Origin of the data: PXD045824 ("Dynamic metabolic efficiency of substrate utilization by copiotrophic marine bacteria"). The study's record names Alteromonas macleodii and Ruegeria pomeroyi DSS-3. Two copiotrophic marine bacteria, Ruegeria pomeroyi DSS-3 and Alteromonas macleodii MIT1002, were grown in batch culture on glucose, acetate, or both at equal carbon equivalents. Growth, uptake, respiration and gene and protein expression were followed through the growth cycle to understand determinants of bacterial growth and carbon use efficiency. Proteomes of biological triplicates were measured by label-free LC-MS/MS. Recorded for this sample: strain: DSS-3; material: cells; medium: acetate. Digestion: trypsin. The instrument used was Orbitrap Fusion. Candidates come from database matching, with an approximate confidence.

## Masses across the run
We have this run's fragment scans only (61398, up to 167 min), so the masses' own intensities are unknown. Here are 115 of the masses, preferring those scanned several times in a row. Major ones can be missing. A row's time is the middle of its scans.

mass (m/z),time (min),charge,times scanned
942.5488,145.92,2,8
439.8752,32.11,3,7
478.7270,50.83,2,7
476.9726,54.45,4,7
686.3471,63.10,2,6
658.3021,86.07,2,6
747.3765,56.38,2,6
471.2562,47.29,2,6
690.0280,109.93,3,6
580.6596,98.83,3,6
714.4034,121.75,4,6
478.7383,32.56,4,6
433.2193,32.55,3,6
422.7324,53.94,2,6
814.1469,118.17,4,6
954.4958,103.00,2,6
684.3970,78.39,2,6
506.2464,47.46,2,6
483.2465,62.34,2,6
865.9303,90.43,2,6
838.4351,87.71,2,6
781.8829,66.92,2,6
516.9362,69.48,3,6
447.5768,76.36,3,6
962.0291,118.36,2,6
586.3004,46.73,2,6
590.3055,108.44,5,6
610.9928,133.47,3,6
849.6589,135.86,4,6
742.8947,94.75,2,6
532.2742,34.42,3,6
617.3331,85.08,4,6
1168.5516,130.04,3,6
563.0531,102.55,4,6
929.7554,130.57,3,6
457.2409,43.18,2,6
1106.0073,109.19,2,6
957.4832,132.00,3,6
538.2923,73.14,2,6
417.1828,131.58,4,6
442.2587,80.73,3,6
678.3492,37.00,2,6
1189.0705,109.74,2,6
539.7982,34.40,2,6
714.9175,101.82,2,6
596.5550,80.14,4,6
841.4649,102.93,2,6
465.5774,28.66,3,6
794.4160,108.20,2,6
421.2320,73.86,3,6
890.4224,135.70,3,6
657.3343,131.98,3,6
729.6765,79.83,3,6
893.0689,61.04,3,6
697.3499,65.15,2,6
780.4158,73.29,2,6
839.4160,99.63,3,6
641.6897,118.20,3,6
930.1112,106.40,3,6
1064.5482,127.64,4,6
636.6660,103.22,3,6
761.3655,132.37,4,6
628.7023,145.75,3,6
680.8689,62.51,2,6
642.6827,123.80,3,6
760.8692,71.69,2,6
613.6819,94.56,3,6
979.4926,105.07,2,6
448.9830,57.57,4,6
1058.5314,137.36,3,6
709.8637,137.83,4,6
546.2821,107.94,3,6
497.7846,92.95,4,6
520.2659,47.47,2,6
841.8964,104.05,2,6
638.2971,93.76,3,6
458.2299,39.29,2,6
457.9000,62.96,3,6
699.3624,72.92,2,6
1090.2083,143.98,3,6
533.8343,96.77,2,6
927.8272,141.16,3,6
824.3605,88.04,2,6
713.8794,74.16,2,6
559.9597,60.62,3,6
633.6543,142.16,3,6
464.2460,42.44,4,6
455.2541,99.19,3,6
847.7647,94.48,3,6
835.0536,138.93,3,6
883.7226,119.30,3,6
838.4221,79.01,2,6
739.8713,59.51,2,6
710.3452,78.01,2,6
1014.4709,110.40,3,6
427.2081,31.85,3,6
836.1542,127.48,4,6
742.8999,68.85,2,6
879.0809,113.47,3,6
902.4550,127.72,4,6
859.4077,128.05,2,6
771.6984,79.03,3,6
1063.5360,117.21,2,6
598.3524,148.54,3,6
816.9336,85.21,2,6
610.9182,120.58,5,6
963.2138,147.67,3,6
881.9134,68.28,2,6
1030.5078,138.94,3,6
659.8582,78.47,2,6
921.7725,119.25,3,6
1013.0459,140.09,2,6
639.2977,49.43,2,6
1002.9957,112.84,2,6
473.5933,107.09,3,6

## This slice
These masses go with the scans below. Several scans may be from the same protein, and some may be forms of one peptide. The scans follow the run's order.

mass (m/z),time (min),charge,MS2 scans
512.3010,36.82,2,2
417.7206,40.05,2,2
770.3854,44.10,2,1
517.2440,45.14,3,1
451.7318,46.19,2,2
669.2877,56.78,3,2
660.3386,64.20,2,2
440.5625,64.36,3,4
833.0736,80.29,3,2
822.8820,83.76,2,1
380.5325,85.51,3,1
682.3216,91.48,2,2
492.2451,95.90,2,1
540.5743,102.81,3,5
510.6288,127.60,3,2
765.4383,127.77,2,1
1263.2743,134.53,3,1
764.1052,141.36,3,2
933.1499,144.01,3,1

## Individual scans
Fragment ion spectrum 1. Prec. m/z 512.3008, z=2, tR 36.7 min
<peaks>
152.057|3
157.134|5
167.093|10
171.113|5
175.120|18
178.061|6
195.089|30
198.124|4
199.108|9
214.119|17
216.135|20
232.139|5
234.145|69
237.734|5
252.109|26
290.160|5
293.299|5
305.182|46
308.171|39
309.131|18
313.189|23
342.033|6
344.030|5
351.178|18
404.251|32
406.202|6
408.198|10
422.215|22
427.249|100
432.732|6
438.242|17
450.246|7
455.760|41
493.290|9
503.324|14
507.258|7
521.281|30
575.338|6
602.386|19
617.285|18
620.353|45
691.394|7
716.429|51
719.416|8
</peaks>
Top candidate: LGHNVVVASK (prob. 99%)
Source protein: Uncharacterized protein (SPO0727, Q5LVH4)
Identified fragments: internal GH-CO at 167.093, b2 at 171.113, internal GH at 195.089, internal NV at 214.119, y2-H2O at 216.135, y2 at 234.145, internal HN at 252.109, b3-H2O at 290.160, y3 at 305.182, b3 at 308.171, internal GHN at 309.131, internal NVV at 313.189, internal HNV at 351.178, y4 at 404.251, internal GHNV at 408.198, b4 at 422.215, y8++ at 427.249, internal HNVV at 450.246, y9++ at 455.760, a5 at 493.290, y5 at 503.324, b5 at 521.281, y6 at 602.386, b6 at 620.353, y7 at 716.429, b7 at 719.416

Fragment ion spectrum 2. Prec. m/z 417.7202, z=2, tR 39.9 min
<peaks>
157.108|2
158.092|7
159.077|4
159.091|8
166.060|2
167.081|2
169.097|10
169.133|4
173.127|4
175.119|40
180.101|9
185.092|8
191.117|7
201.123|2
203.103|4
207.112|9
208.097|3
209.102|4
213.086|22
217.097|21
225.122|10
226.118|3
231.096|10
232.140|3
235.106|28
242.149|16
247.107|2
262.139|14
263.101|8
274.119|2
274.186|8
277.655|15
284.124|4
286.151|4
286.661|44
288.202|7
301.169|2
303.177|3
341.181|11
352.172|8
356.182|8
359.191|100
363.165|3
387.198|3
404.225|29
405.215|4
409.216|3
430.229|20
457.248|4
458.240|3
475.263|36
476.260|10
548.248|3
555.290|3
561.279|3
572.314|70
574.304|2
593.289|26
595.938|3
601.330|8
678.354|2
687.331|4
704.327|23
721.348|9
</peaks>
Top candidate: IQYAPDK (prob. 99%)
Source protein: Phosphate transporter (SPO0967, Q5LUT5)
Identified fragments: b2-NH3 at 225.122, b2 at 242.149, y2 at 262.139, internal APD at 284.124, y3-H2O at 341.181, y6-H2O++ at 352.172, y3 at 359.191, internal QYA at 363.165, b3-H2O at 387.198, b3 at 405.215, y4 at 430.229, b4-H2O at 458.240, b5-H2O at 555.290, y5 at 593.289, y6-NH3 at 704.327, y6 at 721.348

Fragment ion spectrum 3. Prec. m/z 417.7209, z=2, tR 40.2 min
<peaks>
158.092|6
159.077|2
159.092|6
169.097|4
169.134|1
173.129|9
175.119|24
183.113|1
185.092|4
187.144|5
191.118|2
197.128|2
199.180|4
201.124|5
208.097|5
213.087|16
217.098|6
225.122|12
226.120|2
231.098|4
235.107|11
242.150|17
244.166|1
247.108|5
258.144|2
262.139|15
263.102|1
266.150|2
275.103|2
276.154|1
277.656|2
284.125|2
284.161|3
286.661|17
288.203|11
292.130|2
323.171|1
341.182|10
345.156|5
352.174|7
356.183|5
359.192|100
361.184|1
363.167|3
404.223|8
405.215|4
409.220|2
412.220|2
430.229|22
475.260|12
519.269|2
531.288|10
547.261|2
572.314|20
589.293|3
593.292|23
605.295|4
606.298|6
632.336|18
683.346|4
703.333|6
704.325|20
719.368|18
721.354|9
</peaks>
Same precursor as scan 2 and at about the same time. The peaks in common include scan 2's b2, b3, y2, y3, y4, y5 and y6.
Top candidate: IQYAPDK (prob. 99%)
Source protein: Phosphate transporter (SPO0967, Q5LUT5)
Identified fragments: internal AP at 169.097, internal PD-CO at 185.092, internal PD at 213.087, b2-NH3 at 225.122, internal YA at 235.107, b2 at 242.150, y2 at 262.139, internal APD at 284.125, internal QY at 292.130, y3-H2O at 341.182, y6-H2O++ at 352.174, y3 at 359.192, internal QYA at 363.167, b3 at 405.215, y4-H2O at 412.220, y4 at 430.229, y5 at 593.292, y6-NH3 at 704.325, y6 at 721.354
Probable co-eluting peptide: ISTLGGER, 2+, precursor 416.73. Ions: y1 at 175.119, b2 at 201.124, y3 at 361.184, y5 at 531.288, y6 at 632.336, y7 at 719.368

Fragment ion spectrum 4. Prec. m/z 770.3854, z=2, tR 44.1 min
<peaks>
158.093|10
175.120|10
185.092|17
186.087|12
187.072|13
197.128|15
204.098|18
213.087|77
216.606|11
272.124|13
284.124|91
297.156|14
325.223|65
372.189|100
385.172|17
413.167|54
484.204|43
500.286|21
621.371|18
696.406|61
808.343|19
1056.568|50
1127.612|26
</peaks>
Top candidate: PDAEATTGTPVKPAQG (prob. 99%)
Source protein: Uncharacterized protein (SPO0727, Q5LVH4)
Identified fragments: a2 at 185.092, y2-H2O at 186.087, y2-NH3 at 187.072, internal PV at 197.128, y2 at 204.098, b2 at 213.087, internal AEA at 272.124, b3 at 284.124, internal PAQ at 297.156, internal PVK at 325.223, y4 at 372.189, a4 at 385.172, b4 at 413.167, b5 at 484.204, y5 at 500.286, internal PVKPAQ at 621.371, y7 at 696.406, y11 at 1056.568, y12 at 1127.612

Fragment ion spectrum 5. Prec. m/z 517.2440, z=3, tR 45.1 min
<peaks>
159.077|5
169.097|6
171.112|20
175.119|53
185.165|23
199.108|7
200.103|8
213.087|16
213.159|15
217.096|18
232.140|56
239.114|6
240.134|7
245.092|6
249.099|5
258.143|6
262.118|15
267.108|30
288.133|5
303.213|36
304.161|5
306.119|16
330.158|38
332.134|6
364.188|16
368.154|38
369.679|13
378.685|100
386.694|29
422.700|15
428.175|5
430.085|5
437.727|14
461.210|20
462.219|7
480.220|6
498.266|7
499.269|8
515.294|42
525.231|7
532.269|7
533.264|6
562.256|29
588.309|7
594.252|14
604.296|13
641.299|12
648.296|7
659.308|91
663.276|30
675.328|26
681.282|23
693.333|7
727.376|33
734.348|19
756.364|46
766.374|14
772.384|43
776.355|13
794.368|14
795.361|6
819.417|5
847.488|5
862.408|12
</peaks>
Top candidate: HETPESLPPTGGDGR (prob. 99%)
Source protein: PH adaption potassium efflux system protein PhaG (phaG, Q5LPF0)
Identified fragments: internal TG at 159.077, internal TP-CO at 171.112, y1 at 175.119, internal TP at 199.108, y2 at 232.140, a2 at 239.114, b2-H2O at 249.099, b2 at 267.108, y7++ at 330.158, b3 at 368.154, y8-H2O++ at 369.679, y8++ at 378.685, internal PTGGD at 428.175, y5 at 461.210, internal PPTGGD at 525.231, y6 at 562.256, b5 at 594.252, y7-H2O at 641.299, y7 at 659.308, b6-H2O at 663.276, b6 at 681.282, y8 at 756.364, a7 at 766.374, b7-H2O at 776.355, b7 at 794.368
Probable co-eluting peptide: FNPAAAGEEK, 2+, precursor 517.25. Ions: b2 at 262.118, y4 at 462.219, y6 at 604.296, y7 at 675.328, y8 at 772.384

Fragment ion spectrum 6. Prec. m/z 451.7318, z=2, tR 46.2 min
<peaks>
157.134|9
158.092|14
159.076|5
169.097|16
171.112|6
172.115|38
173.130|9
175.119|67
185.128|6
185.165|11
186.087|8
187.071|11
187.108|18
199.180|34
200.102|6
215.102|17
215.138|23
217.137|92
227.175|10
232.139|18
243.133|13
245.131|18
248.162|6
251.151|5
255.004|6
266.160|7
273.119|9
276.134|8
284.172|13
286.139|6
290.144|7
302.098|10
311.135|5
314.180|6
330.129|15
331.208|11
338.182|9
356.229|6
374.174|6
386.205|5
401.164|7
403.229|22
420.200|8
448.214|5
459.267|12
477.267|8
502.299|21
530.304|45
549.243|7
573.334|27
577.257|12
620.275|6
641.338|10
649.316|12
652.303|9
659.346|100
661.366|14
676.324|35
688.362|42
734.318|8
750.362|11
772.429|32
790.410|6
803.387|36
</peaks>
Top candidate: VDDAVIDR (prob. 99%)
Source protein: Enoyl-CoA hydratase/isomerase family protein (SPO2787, Q5LPR2)
Identified fragments: y1-NH3 at 158.092, y1 at 175.119, a2 at 187.108, b2 at 215.102, y2-NH3 at 273.119, internal DAV at 286.139, y2 at 290.144, internal DDA at 302.098, b3 at 330.129, y3-NH3 at 386.205, b4 at 401.164, y3 at 403.229, y4 at 502.299, y5 at 573.334, y6 at 688.362, y7 at 803.387

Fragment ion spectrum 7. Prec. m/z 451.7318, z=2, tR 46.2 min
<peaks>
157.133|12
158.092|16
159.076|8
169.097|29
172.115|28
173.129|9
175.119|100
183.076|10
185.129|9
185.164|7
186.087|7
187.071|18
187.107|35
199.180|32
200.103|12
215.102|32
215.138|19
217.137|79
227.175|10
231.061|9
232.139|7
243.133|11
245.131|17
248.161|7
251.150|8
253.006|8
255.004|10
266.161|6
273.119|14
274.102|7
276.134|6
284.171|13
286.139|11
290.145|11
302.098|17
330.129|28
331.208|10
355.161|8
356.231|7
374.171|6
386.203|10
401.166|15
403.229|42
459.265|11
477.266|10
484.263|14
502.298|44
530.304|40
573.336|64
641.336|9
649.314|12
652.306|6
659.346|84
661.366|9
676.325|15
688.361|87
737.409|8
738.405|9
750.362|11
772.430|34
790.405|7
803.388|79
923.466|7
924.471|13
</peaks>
Same precursor as scan 6 and at about the same time. Recurring here: scan 6's b4, y1, y2, y3, y4, y5, y6 and y7.
Top candidate: VDDAVIDR (prob. 99%)
Source protein: Enoyl-CoA hydratase/isomerase family protein (SPO2787, Q5LPR2)
Identified fragments: y1-NH3 at 158.092, internal DA-CO at 159.076, y1 at 175.119, internal DA at 187.071, a2 at 187.107, b2 at 215.102, internal DD at 231.061, y2-NH3 at 273.119, internal DAV at 286.139, y2 at 290.145, internal DDA at 302.098, b3 at 330.129, y3-NH3 at 386.203, b4 at 401.166, y3 at 403.229, y4 at 502.298, y5 at 573.336, y6 at 688.361, y7 at 803.388

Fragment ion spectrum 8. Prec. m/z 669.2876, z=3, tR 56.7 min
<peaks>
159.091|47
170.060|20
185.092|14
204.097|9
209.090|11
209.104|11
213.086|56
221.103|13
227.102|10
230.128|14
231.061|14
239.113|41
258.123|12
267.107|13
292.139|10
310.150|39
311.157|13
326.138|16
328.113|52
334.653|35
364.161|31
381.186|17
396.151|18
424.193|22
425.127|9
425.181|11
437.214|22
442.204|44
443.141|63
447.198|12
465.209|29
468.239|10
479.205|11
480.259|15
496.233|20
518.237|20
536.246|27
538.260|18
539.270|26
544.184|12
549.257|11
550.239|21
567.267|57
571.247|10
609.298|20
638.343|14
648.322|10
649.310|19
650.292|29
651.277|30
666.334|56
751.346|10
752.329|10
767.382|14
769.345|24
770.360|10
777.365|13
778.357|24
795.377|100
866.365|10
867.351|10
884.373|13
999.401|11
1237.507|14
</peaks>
Top candidate: WATHAVEPDDDTPEHTAN (prob. 99%)
Source protein: PH adaption potassium efflux system protein PhaG (phaG, Q5LPF0)
Identified fragments: imm W at 159.091, internal PD-CO at 185.092, y2 at 204.097, internal EP-H2O at 209.090, internal HA at 209.104, internal PD at 213.086, internal TH-H2O at 221.103, internal EP at 227.102, a2 at 230.128, internal DD at 231.061, internal TH at 239.113, b2 at 258.123, internal EH at 267.107, internal ATH-H2O at 292.139, internal ATH at 310.150, y6-NH3++ at 326.138, internal PDD at 328.113, y6++ at 334.653, internal PEH at 364.161, internal ATHA at 381.186, y4-H2O at 424.193, y4-NH3 at 425.181, internal HAVE at 437.214, y4 at 442.204, internal PDDD at 443.141, internal TPEH at 465.209, b4 at 496.233, internal PEHTA at 536.246, a5 at 539.270, internal PDDDT at 544.184, b5-H2O at 549.257, b5 at 567.267, y5 at 571.247, a6 at 638.343, b6-H2O at 648.322, y6-H2O at 650.292, y6-NH3 at 651.277, b6 at 666.334, a7 at 767.382, y7 at 769.345, b7-H2O at 777.365, b7 at 795.377, y8-H2O at 866.365, y8-NH3 at 867.351, y8 at 884.373, y9 at 999.401, b11 at 1237.507

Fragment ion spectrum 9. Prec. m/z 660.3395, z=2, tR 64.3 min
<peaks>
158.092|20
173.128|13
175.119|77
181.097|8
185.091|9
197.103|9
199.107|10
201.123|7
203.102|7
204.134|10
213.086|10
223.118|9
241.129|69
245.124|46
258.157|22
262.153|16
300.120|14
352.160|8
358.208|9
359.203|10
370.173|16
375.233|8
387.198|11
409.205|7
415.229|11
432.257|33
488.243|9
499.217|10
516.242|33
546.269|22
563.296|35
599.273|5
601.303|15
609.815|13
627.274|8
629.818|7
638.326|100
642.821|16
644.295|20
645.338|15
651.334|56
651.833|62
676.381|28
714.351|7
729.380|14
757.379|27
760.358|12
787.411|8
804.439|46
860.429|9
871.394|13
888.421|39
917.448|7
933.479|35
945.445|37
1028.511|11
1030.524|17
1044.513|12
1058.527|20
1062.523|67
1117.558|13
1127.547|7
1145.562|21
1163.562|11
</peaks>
Top candidate: TREEQLMGLSR (prob. 99%)
Source protein: Uncharacterized protein (SPO0727, Q5LVH4)
Identified fragments: y1-NH3 at 158.092, internal LS-CO at 173.128, y1 at 175.119, internal LS at 201.123, b2-NH3 at 241.129, y2-NH3 at 245.124, b2 at 258.157, y2 at 262.153, y3-NH3 at 358.208, a3 at 359.203, b3-NH3 at 370.173, y3 at 375.233, b3 at 387.198, y4-NH3 at 415.229, y4 at 432.257, a4 at 488.243, b4-NH3 at 499.217, b4 at 516.242, y5-NH3 at 546.269, y5 at 563.296, y10-NH3++ at 601.303, y10++ at 609.815, b5-NH3 at 627.274, b5 at 644.295, prec-H2O++ at 651.334, prec-NH3++ at 651.833, y6 at 676.381, b6 at 757.379, y7-NH3 at 787.411, y7 at 804.439, a7 at 860.429, b7-NH3 at 871.394, b7 at 888.421, a8 at 917.448, y8 at 933.479, b8 at 945.445, y9-H2O at 1044.513, b9 at 1058.527, y9 at 1062.523, a10 at 1117.558, b10-H2O at 1127.547, b10 at 1145.562

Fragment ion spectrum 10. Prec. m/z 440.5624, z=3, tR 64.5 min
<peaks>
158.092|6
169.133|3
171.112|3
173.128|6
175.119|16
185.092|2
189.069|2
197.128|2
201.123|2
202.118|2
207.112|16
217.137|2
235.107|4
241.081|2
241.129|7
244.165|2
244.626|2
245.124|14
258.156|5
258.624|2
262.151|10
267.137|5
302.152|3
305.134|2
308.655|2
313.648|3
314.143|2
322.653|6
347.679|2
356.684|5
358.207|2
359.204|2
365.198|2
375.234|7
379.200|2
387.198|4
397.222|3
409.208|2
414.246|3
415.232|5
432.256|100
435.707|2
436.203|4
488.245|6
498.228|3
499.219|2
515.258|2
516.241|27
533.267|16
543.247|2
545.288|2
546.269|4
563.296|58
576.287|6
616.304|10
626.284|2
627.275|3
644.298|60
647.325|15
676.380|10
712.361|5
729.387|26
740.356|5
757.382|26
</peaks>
The same neutral mass as scan 9, at another charge and at about the same time. Recurring here: that scan's b5, b6, y1, y2, y3, y4, y5 and y6.
Top candidate: TREEQLMGLSR (prob. 99%)
Source protein: Uncharacterized protein (SPO0727, Q5LVH4)
Identified fragments: y1-NH3 at 158.092, internal GL at 171.112, internal LS-CO at 173.128, y1 at 175.119, internal MG at 189.069, internal LS at 201.123, b2-NH3 at 241.129, y2-NH3 at 245.124, b2 at 258.156, b4++ at 258.624, y2 at 262.151, internal LMG at 302.152, b5-H2O++ at 313.648, b5-NH3++ at 314.143, b5++ at 322.653, y3-NH3 at 358.207, a3 at 359.204, y3 at 375.234, b3 at 387.198, y4-H2O at 414.246, y4-NH3 at 415.232, y4 at 432.256, b7-H2O++ at 435.707, b7-NH3++ at 436.203, a4 at 488.245, b4-H2O at 498.228, b4-NH3 at 499.219, b4 at 516.241, internal REEQ at 543.247, y5-H2O at 545.288, y5-NH3 at 546.269, y5 at 563.296, a5 at 616.304, b5-H2O at 626.284, b5-NH3 at 627.275, b5 at 644.298, y6 at 676.380, a6 at 729.387, b6-NH3 at 740.356, b6 at 757.382

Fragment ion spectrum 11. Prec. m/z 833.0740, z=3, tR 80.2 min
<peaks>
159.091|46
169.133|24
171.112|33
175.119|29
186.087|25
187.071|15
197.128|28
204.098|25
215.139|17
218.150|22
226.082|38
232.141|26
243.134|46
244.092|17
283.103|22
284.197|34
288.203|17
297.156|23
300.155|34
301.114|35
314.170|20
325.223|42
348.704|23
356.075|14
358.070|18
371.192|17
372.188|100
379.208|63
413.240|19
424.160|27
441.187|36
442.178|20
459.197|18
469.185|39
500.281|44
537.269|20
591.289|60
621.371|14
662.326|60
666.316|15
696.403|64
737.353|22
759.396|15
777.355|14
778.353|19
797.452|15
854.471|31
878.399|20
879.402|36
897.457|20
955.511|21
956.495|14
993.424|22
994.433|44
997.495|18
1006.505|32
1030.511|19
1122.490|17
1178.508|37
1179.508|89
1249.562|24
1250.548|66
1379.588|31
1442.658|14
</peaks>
Compared with scan 4, the neutral mass is about 957.44 Da heavier. Shared peaks include scan 4's y2, y4, y5 and y7.
Top candidate: ENGWFAPRPDAEATTGTPVKPAQG (prob. 90%)
Source protein: Uncharacterized protein (SPO0727, Q5LVH4)
Identified fragments: imm W at 159.091, y2-H2O at 186.087, y2-NH3 at 187.071, y2 at 204.098, b2-H2O at 226.082, b2 at 244.092, b3-H2O at 283.103, internal PAQ at 297.156, b3 at 301.114, internal PVK at 325.223, y7++ at 348.704, y4 at 372.188, b4-H2O at 469.185, y5 at 500.281, internal PVKPAQ at 621.371, internal PRPDAE at 666.316, y7 at 696.403, y8 at 797.452, y9 at 854.471, y10 at 955.511, y20-NH3++ at 997.495

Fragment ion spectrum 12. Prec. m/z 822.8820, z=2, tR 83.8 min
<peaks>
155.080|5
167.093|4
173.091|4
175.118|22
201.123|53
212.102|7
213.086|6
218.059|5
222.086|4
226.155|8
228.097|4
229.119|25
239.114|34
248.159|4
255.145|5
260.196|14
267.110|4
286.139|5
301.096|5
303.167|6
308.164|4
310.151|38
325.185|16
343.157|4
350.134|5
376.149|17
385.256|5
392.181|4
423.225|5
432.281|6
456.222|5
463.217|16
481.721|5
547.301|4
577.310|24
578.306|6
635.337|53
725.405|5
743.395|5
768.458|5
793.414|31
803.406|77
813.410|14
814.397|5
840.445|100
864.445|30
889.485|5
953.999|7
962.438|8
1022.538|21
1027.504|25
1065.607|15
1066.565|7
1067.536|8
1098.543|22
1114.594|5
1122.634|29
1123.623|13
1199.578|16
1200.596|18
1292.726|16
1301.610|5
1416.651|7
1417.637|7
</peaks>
Top candidate: DIGC(+57.02)TAYAGTPDYLK (prob. 99%)
Source protein: Phenylacetate-CoA ligase, putative (SPO3289, Q5LNC3)
Identified fragments: a2 at 201.123, b2 at 229.119, y2 at 260.196, b3 at 286.139, internal PDY at 376.149, internal DYL at 392.181, y5 at 635.337, y7 at 793.414, y8 at 864.445, y9 at 1027.504, y10 at 1098.543, y11 at 1199.578, y13 at 1416.651
Probable co-eluting peptide: THALHEASDVLGLGPKPTQELPR, 3+, precursor 822.77. Ions: y1 at 175.118, b2 at 239.114, b3 at 310.151, y3 at 385.256, y9 at 1065.607, y12 at 1292.726

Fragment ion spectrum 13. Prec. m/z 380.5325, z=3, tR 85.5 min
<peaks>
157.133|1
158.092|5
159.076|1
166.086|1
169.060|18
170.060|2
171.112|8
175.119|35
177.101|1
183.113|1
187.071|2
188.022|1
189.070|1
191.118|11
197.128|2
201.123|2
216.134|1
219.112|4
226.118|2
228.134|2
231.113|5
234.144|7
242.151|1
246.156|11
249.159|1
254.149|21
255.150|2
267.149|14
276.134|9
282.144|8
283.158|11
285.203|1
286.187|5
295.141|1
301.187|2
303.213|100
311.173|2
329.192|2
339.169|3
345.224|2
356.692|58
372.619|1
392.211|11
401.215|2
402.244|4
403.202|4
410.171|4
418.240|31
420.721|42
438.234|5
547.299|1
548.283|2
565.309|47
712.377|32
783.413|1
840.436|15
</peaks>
Top candidate: EGIGAFFDKR (prob. 99%)
Source protein: Enoyl-CoA hydratase/isomerase family protein (SPO2787, Q5LPR2)
Identified fragments: y1-NH3 at 158.092, a2 at 159.076, b2-H2O at 169.060, internal GI at 171.112, y1 at 175.119, b2 at 187.071, internal AF-CO at 191.118, internal AF at 219.112, internal GIG at 228.134, internal IGA at 242.151, internal GAF at 276.134, b3-H2O at 282.144, y4++ at 283.158, y2-H2O at 285.203, y2-NH3 at 286.187, y2 at 303.213, b4-H2O at 339.169, y5++ at 356.692, y6++ at 392.211, y3-NH3 at 401.215, internal FFD at 410.171, y3 at 418.240, y7++ at 420.721, y4-H2O at 547.299, y4-NH3 at 548.283, y4 at 565.309, y5 at 712.377, y6 at 783.413, y7 at 840.436

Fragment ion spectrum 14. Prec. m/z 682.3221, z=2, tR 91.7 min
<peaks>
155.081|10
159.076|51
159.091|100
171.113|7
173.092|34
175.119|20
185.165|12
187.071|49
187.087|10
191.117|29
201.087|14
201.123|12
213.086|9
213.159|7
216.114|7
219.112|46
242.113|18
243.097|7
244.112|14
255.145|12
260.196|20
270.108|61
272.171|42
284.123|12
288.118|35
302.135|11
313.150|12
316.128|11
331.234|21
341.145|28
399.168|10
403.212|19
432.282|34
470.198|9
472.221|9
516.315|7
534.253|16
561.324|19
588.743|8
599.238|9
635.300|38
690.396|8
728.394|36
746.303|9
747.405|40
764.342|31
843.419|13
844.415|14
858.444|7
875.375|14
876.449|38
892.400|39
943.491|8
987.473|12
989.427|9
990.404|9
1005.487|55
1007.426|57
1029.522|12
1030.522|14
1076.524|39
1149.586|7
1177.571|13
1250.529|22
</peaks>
Top candidate: DATAEEWETALK (prob. 99%)
Source protein: Uncharacterized protein (SPO0727, Q5LVH4)
Identified fragments: internal AT-H2O at 155.081, a2 at 159.076, imm W at 159.091, internal AT at 173.092, b2 at 187.071, internal AE at 201.087, y2 at 260.196, b3-H2O at 270.108, internal TAE-H2O at 284.123, b3 at 288.118, internal TAE at 302.135, internal EW at 316.128, y3 at 331.234, b4-H2O at 341.145, y4 at 432.282, y5 at 561.324, y6 at 747.405, y7 at 876.449, y8-H2O at 987.473, y8 at 1005.487, y9 at 1076.524, y10 at 1177.571
Probable co-eluting peptide: LGWDQETMMPR, 2+, precursor 682.31. Ions: b2 at 171.113, y1 at 175.119, y2 at 272.171, y3 at 403.212, b4 at 472.221, y4 at 534.253, y5 at 635.300, y6 at 764.342, y7 at 892.400, y8 at 1007.426, y10 at 1250.529

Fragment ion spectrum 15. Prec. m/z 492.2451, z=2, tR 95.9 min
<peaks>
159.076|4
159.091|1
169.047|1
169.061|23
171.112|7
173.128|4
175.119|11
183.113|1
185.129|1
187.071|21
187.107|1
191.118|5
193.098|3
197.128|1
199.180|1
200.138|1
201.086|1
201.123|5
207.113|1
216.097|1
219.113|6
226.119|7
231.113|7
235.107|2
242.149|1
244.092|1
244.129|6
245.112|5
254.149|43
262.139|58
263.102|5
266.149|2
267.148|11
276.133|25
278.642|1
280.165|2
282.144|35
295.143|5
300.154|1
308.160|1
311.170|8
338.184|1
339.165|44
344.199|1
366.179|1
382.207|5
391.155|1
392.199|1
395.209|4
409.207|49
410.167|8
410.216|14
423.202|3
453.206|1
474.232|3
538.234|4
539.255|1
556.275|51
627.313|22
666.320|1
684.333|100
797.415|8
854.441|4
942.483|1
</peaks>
Compared with scan 13, the neutral mass is about 156.10 Da lighter. The peaks in common include that scan's b2. Moved by the same mass, divided by the ion's charge: scan 13's y3 to 262.139 (y2 here), y4 to 409.207 (y3 here), y5 to 556.275 (y4 here), y5++ to 278.642 (y4++ here), y6 to 627.313 (y5 here).
Top candidate: EGIGAFFDK (prob. 99%)
Source protein: Enoyl-CoA hydratase/isomerase family protein (SPO2787, Q5LPR2)
Identified fragments: a2 at 159.076, b2-H2O at 169.061, internal GI at 171.112, b2 at 187.071, internal AF-CO at 191.118, internal AF at 219.113, internal FD-CO at 235.107, internal IGA at 242.149, y2-H2O at 244.129, y2-NH3 at 245.112, y2 at 262.139, internal FD at 263.102, internal FF-CO at 267.148, internal GAF at 276.133, y4++ at 278.642, b3-H2O at 282.144, internal FF at 295.143, b3 at 300.154, b4-H2O at 339.165, internal AFF at 366.179, y3 at 409.207, internal FFD at 410.167, internal GAFF at 423.202, y4 at 556.275, y5 at 627.313, y6-H2O at 666.320, y6 at 684.333, y7 at 797.415, y8 at 854.441

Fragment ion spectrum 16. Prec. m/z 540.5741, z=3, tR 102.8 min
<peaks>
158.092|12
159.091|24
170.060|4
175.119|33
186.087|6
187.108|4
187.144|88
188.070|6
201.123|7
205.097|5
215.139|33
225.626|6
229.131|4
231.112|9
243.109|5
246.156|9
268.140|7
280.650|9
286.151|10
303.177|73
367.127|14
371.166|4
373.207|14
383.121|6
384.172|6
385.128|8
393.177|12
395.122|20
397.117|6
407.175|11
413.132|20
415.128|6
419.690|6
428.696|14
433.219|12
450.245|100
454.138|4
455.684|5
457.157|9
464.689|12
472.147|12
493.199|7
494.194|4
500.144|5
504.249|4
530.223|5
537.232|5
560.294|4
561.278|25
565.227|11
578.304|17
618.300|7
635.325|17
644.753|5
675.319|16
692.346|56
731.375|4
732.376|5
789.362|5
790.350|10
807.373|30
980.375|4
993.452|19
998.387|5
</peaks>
Top candidate: not identified

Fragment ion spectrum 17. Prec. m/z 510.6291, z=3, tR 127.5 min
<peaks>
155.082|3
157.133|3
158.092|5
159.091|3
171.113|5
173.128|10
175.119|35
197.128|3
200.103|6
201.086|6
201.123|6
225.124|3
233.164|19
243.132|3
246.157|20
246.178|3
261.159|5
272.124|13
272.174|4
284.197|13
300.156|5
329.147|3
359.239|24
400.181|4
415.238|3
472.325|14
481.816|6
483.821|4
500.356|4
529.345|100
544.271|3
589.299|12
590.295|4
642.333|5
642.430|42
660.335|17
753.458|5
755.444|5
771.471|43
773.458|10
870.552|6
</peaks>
Top candidate: LFGAAEAVELGLLAR (prob. 99%)
Source protein: Enoyl-CoA hydratase/isomerase family protein (SPO2787, Q5LPR2)
Identified fragments: y1-NH3 at 158.092, internal AV at 171.113, y1 at 175.119, internal GAA at 200.103, internal AE at 201.086, internal EL-H2O at 225.124, a2 at 233.164, internal EL at 243.132, y2 at 246.157, b2 at 261.159, internal AAE at 272.124, internal LGL at 284.197, internal EAV at 300.156, internal GAAE at 329.147, y3 at 359.239, y4 at 472.325, y5 at 529.345, b6 at 589.299, b7-H2O at 642.333, y6 at 642.430, b7 at 660.335, y7-H2O at 753.458, y7 at 771.471, y8 at 870.552

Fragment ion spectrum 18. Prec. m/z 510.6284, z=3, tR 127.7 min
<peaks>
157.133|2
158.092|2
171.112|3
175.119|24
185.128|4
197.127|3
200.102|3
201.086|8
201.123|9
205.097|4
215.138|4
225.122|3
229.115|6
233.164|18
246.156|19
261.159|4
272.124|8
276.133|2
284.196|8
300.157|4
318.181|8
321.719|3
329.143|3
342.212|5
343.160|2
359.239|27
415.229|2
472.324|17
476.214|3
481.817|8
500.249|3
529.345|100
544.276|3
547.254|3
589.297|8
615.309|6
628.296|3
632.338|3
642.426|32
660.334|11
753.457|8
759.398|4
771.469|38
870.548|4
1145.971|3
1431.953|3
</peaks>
The same precursor as scan 17 and at about the same time. Recurring here: that scan's b7, y1, y2, y3, y4, y5, y6 and y7.
Top candidate: LFGAAEAVELGLLAR (prob. 99%)
Source protein: Enoyl-CoA hydratase/isomerase family protein (SPO2787, Q5LPR2)
Identified fragments: internal LA-CO at 157.133, y1-NH3 at 158.092, internal AV at 171.112, y1 at 175.119, internal LA at 185.128, internal GAA at 200.102, internal AE at 201.086, internal FG at 205.097, a2 at 233.164, y2 at 246.156, b2 at 261.159, internal AAE at 272.124, internal FGA at 276.133, internal LGL at 284.196, internal EAV at 300.157, b3 at 318.181, y6++ at 321.719, internal GAAE at 329.143, y3-NH3 at 342.212, internal AAEA at 343.160, y3 at 359.239, y4 at 472.324, y5 at 529.345, b6 at 589.297, a7 at 632.338, y6 at 642.426, b7 at 660.334, y7-H2O at 753.457, b8 at 759.398, y7 at 771.469

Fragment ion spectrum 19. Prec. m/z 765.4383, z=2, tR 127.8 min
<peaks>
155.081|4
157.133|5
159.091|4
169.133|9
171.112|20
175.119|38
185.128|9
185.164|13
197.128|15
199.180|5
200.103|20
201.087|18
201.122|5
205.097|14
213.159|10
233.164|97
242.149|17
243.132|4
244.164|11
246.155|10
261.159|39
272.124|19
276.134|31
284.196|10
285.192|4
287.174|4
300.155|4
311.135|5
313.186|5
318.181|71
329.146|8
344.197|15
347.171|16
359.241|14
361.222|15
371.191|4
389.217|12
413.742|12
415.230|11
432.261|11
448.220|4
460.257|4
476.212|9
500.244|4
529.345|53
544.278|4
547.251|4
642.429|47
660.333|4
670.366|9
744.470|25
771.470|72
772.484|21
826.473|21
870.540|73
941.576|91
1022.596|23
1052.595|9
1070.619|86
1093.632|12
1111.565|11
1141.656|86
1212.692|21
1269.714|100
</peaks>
Same neutral mass as scan 18, in a different charge state and at about the same time. Shared peaks include scan 18's b3, b7, y1, y2, y3, y5, y6 and y7.
Top candidate: LFGAAEAVELGLLAR (prob. 99%)
Source protein: Enoyl-CoA hydratase/isomerase family protein (SPO2787, Q5LPR2)
Identified fragments: internal LA-CO at 157.133, internal AV at 171.112, y1 at 175.119, internal LA at 185.128, internal GAA at 200.103, internal AE at 201.087, internal FG at 205.097, a2 at 233.164, internal EL at 243.132, y2 at 246.155, b2 at 261.159, internal AAE at 272.124, internal FGA at 276.134, internal LGL at 284.196, internal EAV at 300.155, b3 at 318.181, internal GAAE at 329.146, internal FGAA at 347.171, y3 at 359.241, a4 at 361.222, internal AEAV at 371.191, b4 at 389.217, a5 at 432.261, b5 at 460.257, y5 at 529.345, y6 at 642.429, b7 at 660.333, y7 at 771.470, y8 at 870.540, y9 at 941.576, y10 at 1070.619, y11 at 1141.656, y12 at 1212.692, y13 at 1269.714

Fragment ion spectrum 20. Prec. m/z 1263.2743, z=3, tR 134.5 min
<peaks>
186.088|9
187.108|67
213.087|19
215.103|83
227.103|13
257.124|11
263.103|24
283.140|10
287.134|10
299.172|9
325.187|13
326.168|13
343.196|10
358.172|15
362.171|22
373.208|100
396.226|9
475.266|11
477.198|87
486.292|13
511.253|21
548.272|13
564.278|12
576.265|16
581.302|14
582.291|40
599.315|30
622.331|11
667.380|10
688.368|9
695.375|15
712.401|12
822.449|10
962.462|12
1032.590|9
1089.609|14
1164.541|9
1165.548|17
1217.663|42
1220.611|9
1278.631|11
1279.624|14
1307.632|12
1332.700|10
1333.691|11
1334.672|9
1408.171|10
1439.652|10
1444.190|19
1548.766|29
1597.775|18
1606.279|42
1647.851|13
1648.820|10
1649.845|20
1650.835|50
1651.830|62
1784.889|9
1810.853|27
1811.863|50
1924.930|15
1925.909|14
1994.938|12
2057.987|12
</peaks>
Top candidate: not identified

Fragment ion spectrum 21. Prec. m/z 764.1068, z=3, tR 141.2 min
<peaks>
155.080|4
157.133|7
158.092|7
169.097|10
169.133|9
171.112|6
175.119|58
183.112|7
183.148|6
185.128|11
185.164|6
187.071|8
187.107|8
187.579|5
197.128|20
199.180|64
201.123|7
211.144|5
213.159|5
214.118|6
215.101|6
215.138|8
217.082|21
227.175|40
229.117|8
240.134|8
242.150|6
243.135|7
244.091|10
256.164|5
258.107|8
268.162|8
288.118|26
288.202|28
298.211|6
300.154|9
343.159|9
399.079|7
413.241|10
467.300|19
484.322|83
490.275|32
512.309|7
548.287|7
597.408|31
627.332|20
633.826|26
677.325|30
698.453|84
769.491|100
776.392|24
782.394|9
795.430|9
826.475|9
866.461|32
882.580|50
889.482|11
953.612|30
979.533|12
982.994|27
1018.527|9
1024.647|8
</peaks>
Top candidate: LLADVDPAAITDAAALATLPVLR (prob. 99%)
Source protein: Phenylacetate-CoA ligase, putative (SPO3289, Q5LNC3)
Identified fragments: internal LA-CO at 157.133, y1-NH3 at 158.092, internal PA at 169.097, internal PV-CO at 169.133, y1 at 175.119, internal LP-CO at 183.148, internal LA at 185.128, internal VL-CO at 185.164, internal AD at 187.071, internal DV-CO at 187.107, internal PV at 197.128, a2 at 199.180, internal LP at 211.144, internal VL at 213.159, internal AAA at 214.118, internal DV at 215.101, internal IT at 215.138, internal TD at 217.082, b2 at 227.175, internal PAA at 240.134, internal AAI at 256.164, internal DAA at 258.107, internal TDA at 288.118, y2 at 288.202, b3 at 298.211, internal LAD at 300.154, b4 at 413.241, y4-NH3 at 467.300, y4 at 484.322, b5 at 512.309, y5 at 597.408, b6 at 627.332, y6 at 698.453, y7 at 769.491, b8 at 795.430, b9 at 866.461, y8 at 882.580, y9 at 953.612, b10 at 979.533, y10 at 1024.647

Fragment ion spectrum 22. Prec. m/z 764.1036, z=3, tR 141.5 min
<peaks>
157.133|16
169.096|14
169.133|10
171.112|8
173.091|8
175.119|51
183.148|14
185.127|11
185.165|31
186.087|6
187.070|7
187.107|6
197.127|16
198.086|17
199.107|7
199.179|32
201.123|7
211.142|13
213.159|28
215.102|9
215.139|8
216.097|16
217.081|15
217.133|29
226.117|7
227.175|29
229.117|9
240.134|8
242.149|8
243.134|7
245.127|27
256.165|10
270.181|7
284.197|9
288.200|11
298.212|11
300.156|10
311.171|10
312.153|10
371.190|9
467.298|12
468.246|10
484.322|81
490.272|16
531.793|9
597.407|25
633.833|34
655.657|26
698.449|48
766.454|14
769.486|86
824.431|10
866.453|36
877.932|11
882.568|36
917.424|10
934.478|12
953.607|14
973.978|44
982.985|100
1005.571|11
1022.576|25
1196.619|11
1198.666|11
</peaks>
The same precursor as scan 21 and at about the same time. The peaks in common include scan 21's y1, y2, y4, y5, y6, y7, y8 and y9.
Top candidate: LLADVDPAAITDAAALATLPVLR (prob. 99%)
Source protein: Phenylacetate-CoA ligase, putative (SPO3289, Q5LNC3)
Identified fragments: y1 at 175.119, a2 at 199.179, b2 at 227.175, internal PAA at 240.134, internal AAI at 256.165, y2 at 288.200, b3 at 298.212, internal VDP at 312.153, y4-NH3 at 467.298, y4 at 484.322, y5 at 597.407, y6 at 698.449, y7 at 769.486, b9 at 866.453, y8 at 882.568, y9 at 953.607

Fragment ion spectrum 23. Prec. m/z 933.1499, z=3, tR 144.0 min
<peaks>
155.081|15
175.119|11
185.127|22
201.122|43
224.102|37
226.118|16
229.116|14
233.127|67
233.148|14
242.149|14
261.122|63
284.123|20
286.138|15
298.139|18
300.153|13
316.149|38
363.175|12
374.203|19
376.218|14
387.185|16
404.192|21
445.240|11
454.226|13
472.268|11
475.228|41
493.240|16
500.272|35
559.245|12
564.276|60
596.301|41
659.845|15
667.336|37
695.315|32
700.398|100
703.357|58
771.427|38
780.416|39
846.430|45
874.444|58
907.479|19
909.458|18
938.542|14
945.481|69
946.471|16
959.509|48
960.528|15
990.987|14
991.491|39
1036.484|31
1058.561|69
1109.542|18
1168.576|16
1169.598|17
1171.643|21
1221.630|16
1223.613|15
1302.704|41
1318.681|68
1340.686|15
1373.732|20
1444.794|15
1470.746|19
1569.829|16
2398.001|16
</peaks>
Top candidate: AVPADGLAAAIEAEVTPYLACAPGAVASAK (prob. 90%)
Source protein: Enoyl-CoA hydratase/isomerase family protein (SPO2787, Q5LPR2)
Identified fragments: y2-NH3 at 201.122, internal APG at 226.118, internal GLA at 242.149, internal PAD at 284.123, internal DGL at 286.138, internal AEV at 300.153, y4 at 376.218, b5 at 454.226, b6-H2O at 493.240, y14++ at 659.845, y8 at 700.398, y10 at 874.444, y11 at 945.481, y12 at 1058.561, y13 at 1221.630, y14 at 1318.681

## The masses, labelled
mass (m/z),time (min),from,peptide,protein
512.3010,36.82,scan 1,LGHNVVVASK,Uncharacterized protein (Q5LVH4)
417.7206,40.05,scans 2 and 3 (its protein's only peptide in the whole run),IQYAPDK,Phosphate transporter (Q5LUT5) (rests on one peptide)
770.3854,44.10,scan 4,PDAEATTGTPVKPAQG,Uncharacterized protein (Q5LVH4)
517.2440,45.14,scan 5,HETPESLPPTGGDGR,phaG
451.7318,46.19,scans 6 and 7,VDDAVIDR,Enoyl-CoA hydratase/isomerase family protein (Q5LPR2)
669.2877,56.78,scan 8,WATHAVEPDDDTPEHTAN,phaG
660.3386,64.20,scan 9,TREEQLMGLSR,Uncharacterized protein (Q5LVH4)
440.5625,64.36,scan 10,TREEQLMGLSR,Uncharacterized protein (Q5LVH4)
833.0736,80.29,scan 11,ENGWFAPRPDAEATTGTPVKPAQG,Uncharacterized protein (Q5LVH4)
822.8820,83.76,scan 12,DIGC(+57.02)TAYAGTPDYLK,"Phenylacetate-CoA ligase, putative (Q5LNC3)"
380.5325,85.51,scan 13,EGIGAFFDKR,Enoyl-CoA hydratase/isomerase family protein (Q5LPR2)
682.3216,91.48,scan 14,DATAEEWETALK,Uncharacterized protein (Q5LVH4)
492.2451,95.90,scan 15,EGIGAFFDK,Enoyl-CoA hydratase/isomerase family protein (Q5LPR2)
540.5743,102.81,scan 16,unknown,-
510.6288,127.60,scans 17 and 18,LFGAAEAVELGLLAR,Enoyl-CoA hydratase/isomerase family protein (Q5LPR2)
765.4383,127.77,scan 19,LFGAAEAVELGLLAR,Enoyl-CoA hydratase/isomerase family protein (Q5LPR2)
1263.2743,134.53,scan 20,unknown,-
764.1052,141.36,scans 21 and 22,LLADVDPAAITDAAALATLPVLR,"Phenylacetate-CoA ligase, putative (Q5LNC3)"
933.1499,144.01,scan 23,AVPADGLAAAIEAEVTPYLACAPGAVASAK,Enoyl-CoA hydratase/isomerase family protein (Q5LPR2)

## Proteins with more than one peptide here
- Scans 1, 4, 9, 10, 11 and 14: 5 peptides of Uncharacterized protein (SPO0727, Q5LVH4). These scans cover residues 78-87, 96-107, 191-201 and 217-240 of its 240 residues.
- Scans 5 and 8: 2 peptides of PH adaption potassium efflux system protein PhaG (phaG, Q5LPF0). These scans cover residues 96-128 of its 128 residues.
- Scans 6, 7, 13, 15, 17, 18, 19 and 23: 5 peptides of Enoyl-CoA hydratase/isomerase family protein (SPO2787, Q5LPR2). These scans cover residues 168-212, 222-229 and 245-254 of its 262 residues.
- Scans 12, 21 and 22: 2 peptides of Phenylacetate-CoA ligase, putative (SPO3289, Q5LNC3). These scans cover residues 39-61 and 167-181 of its 405 residues.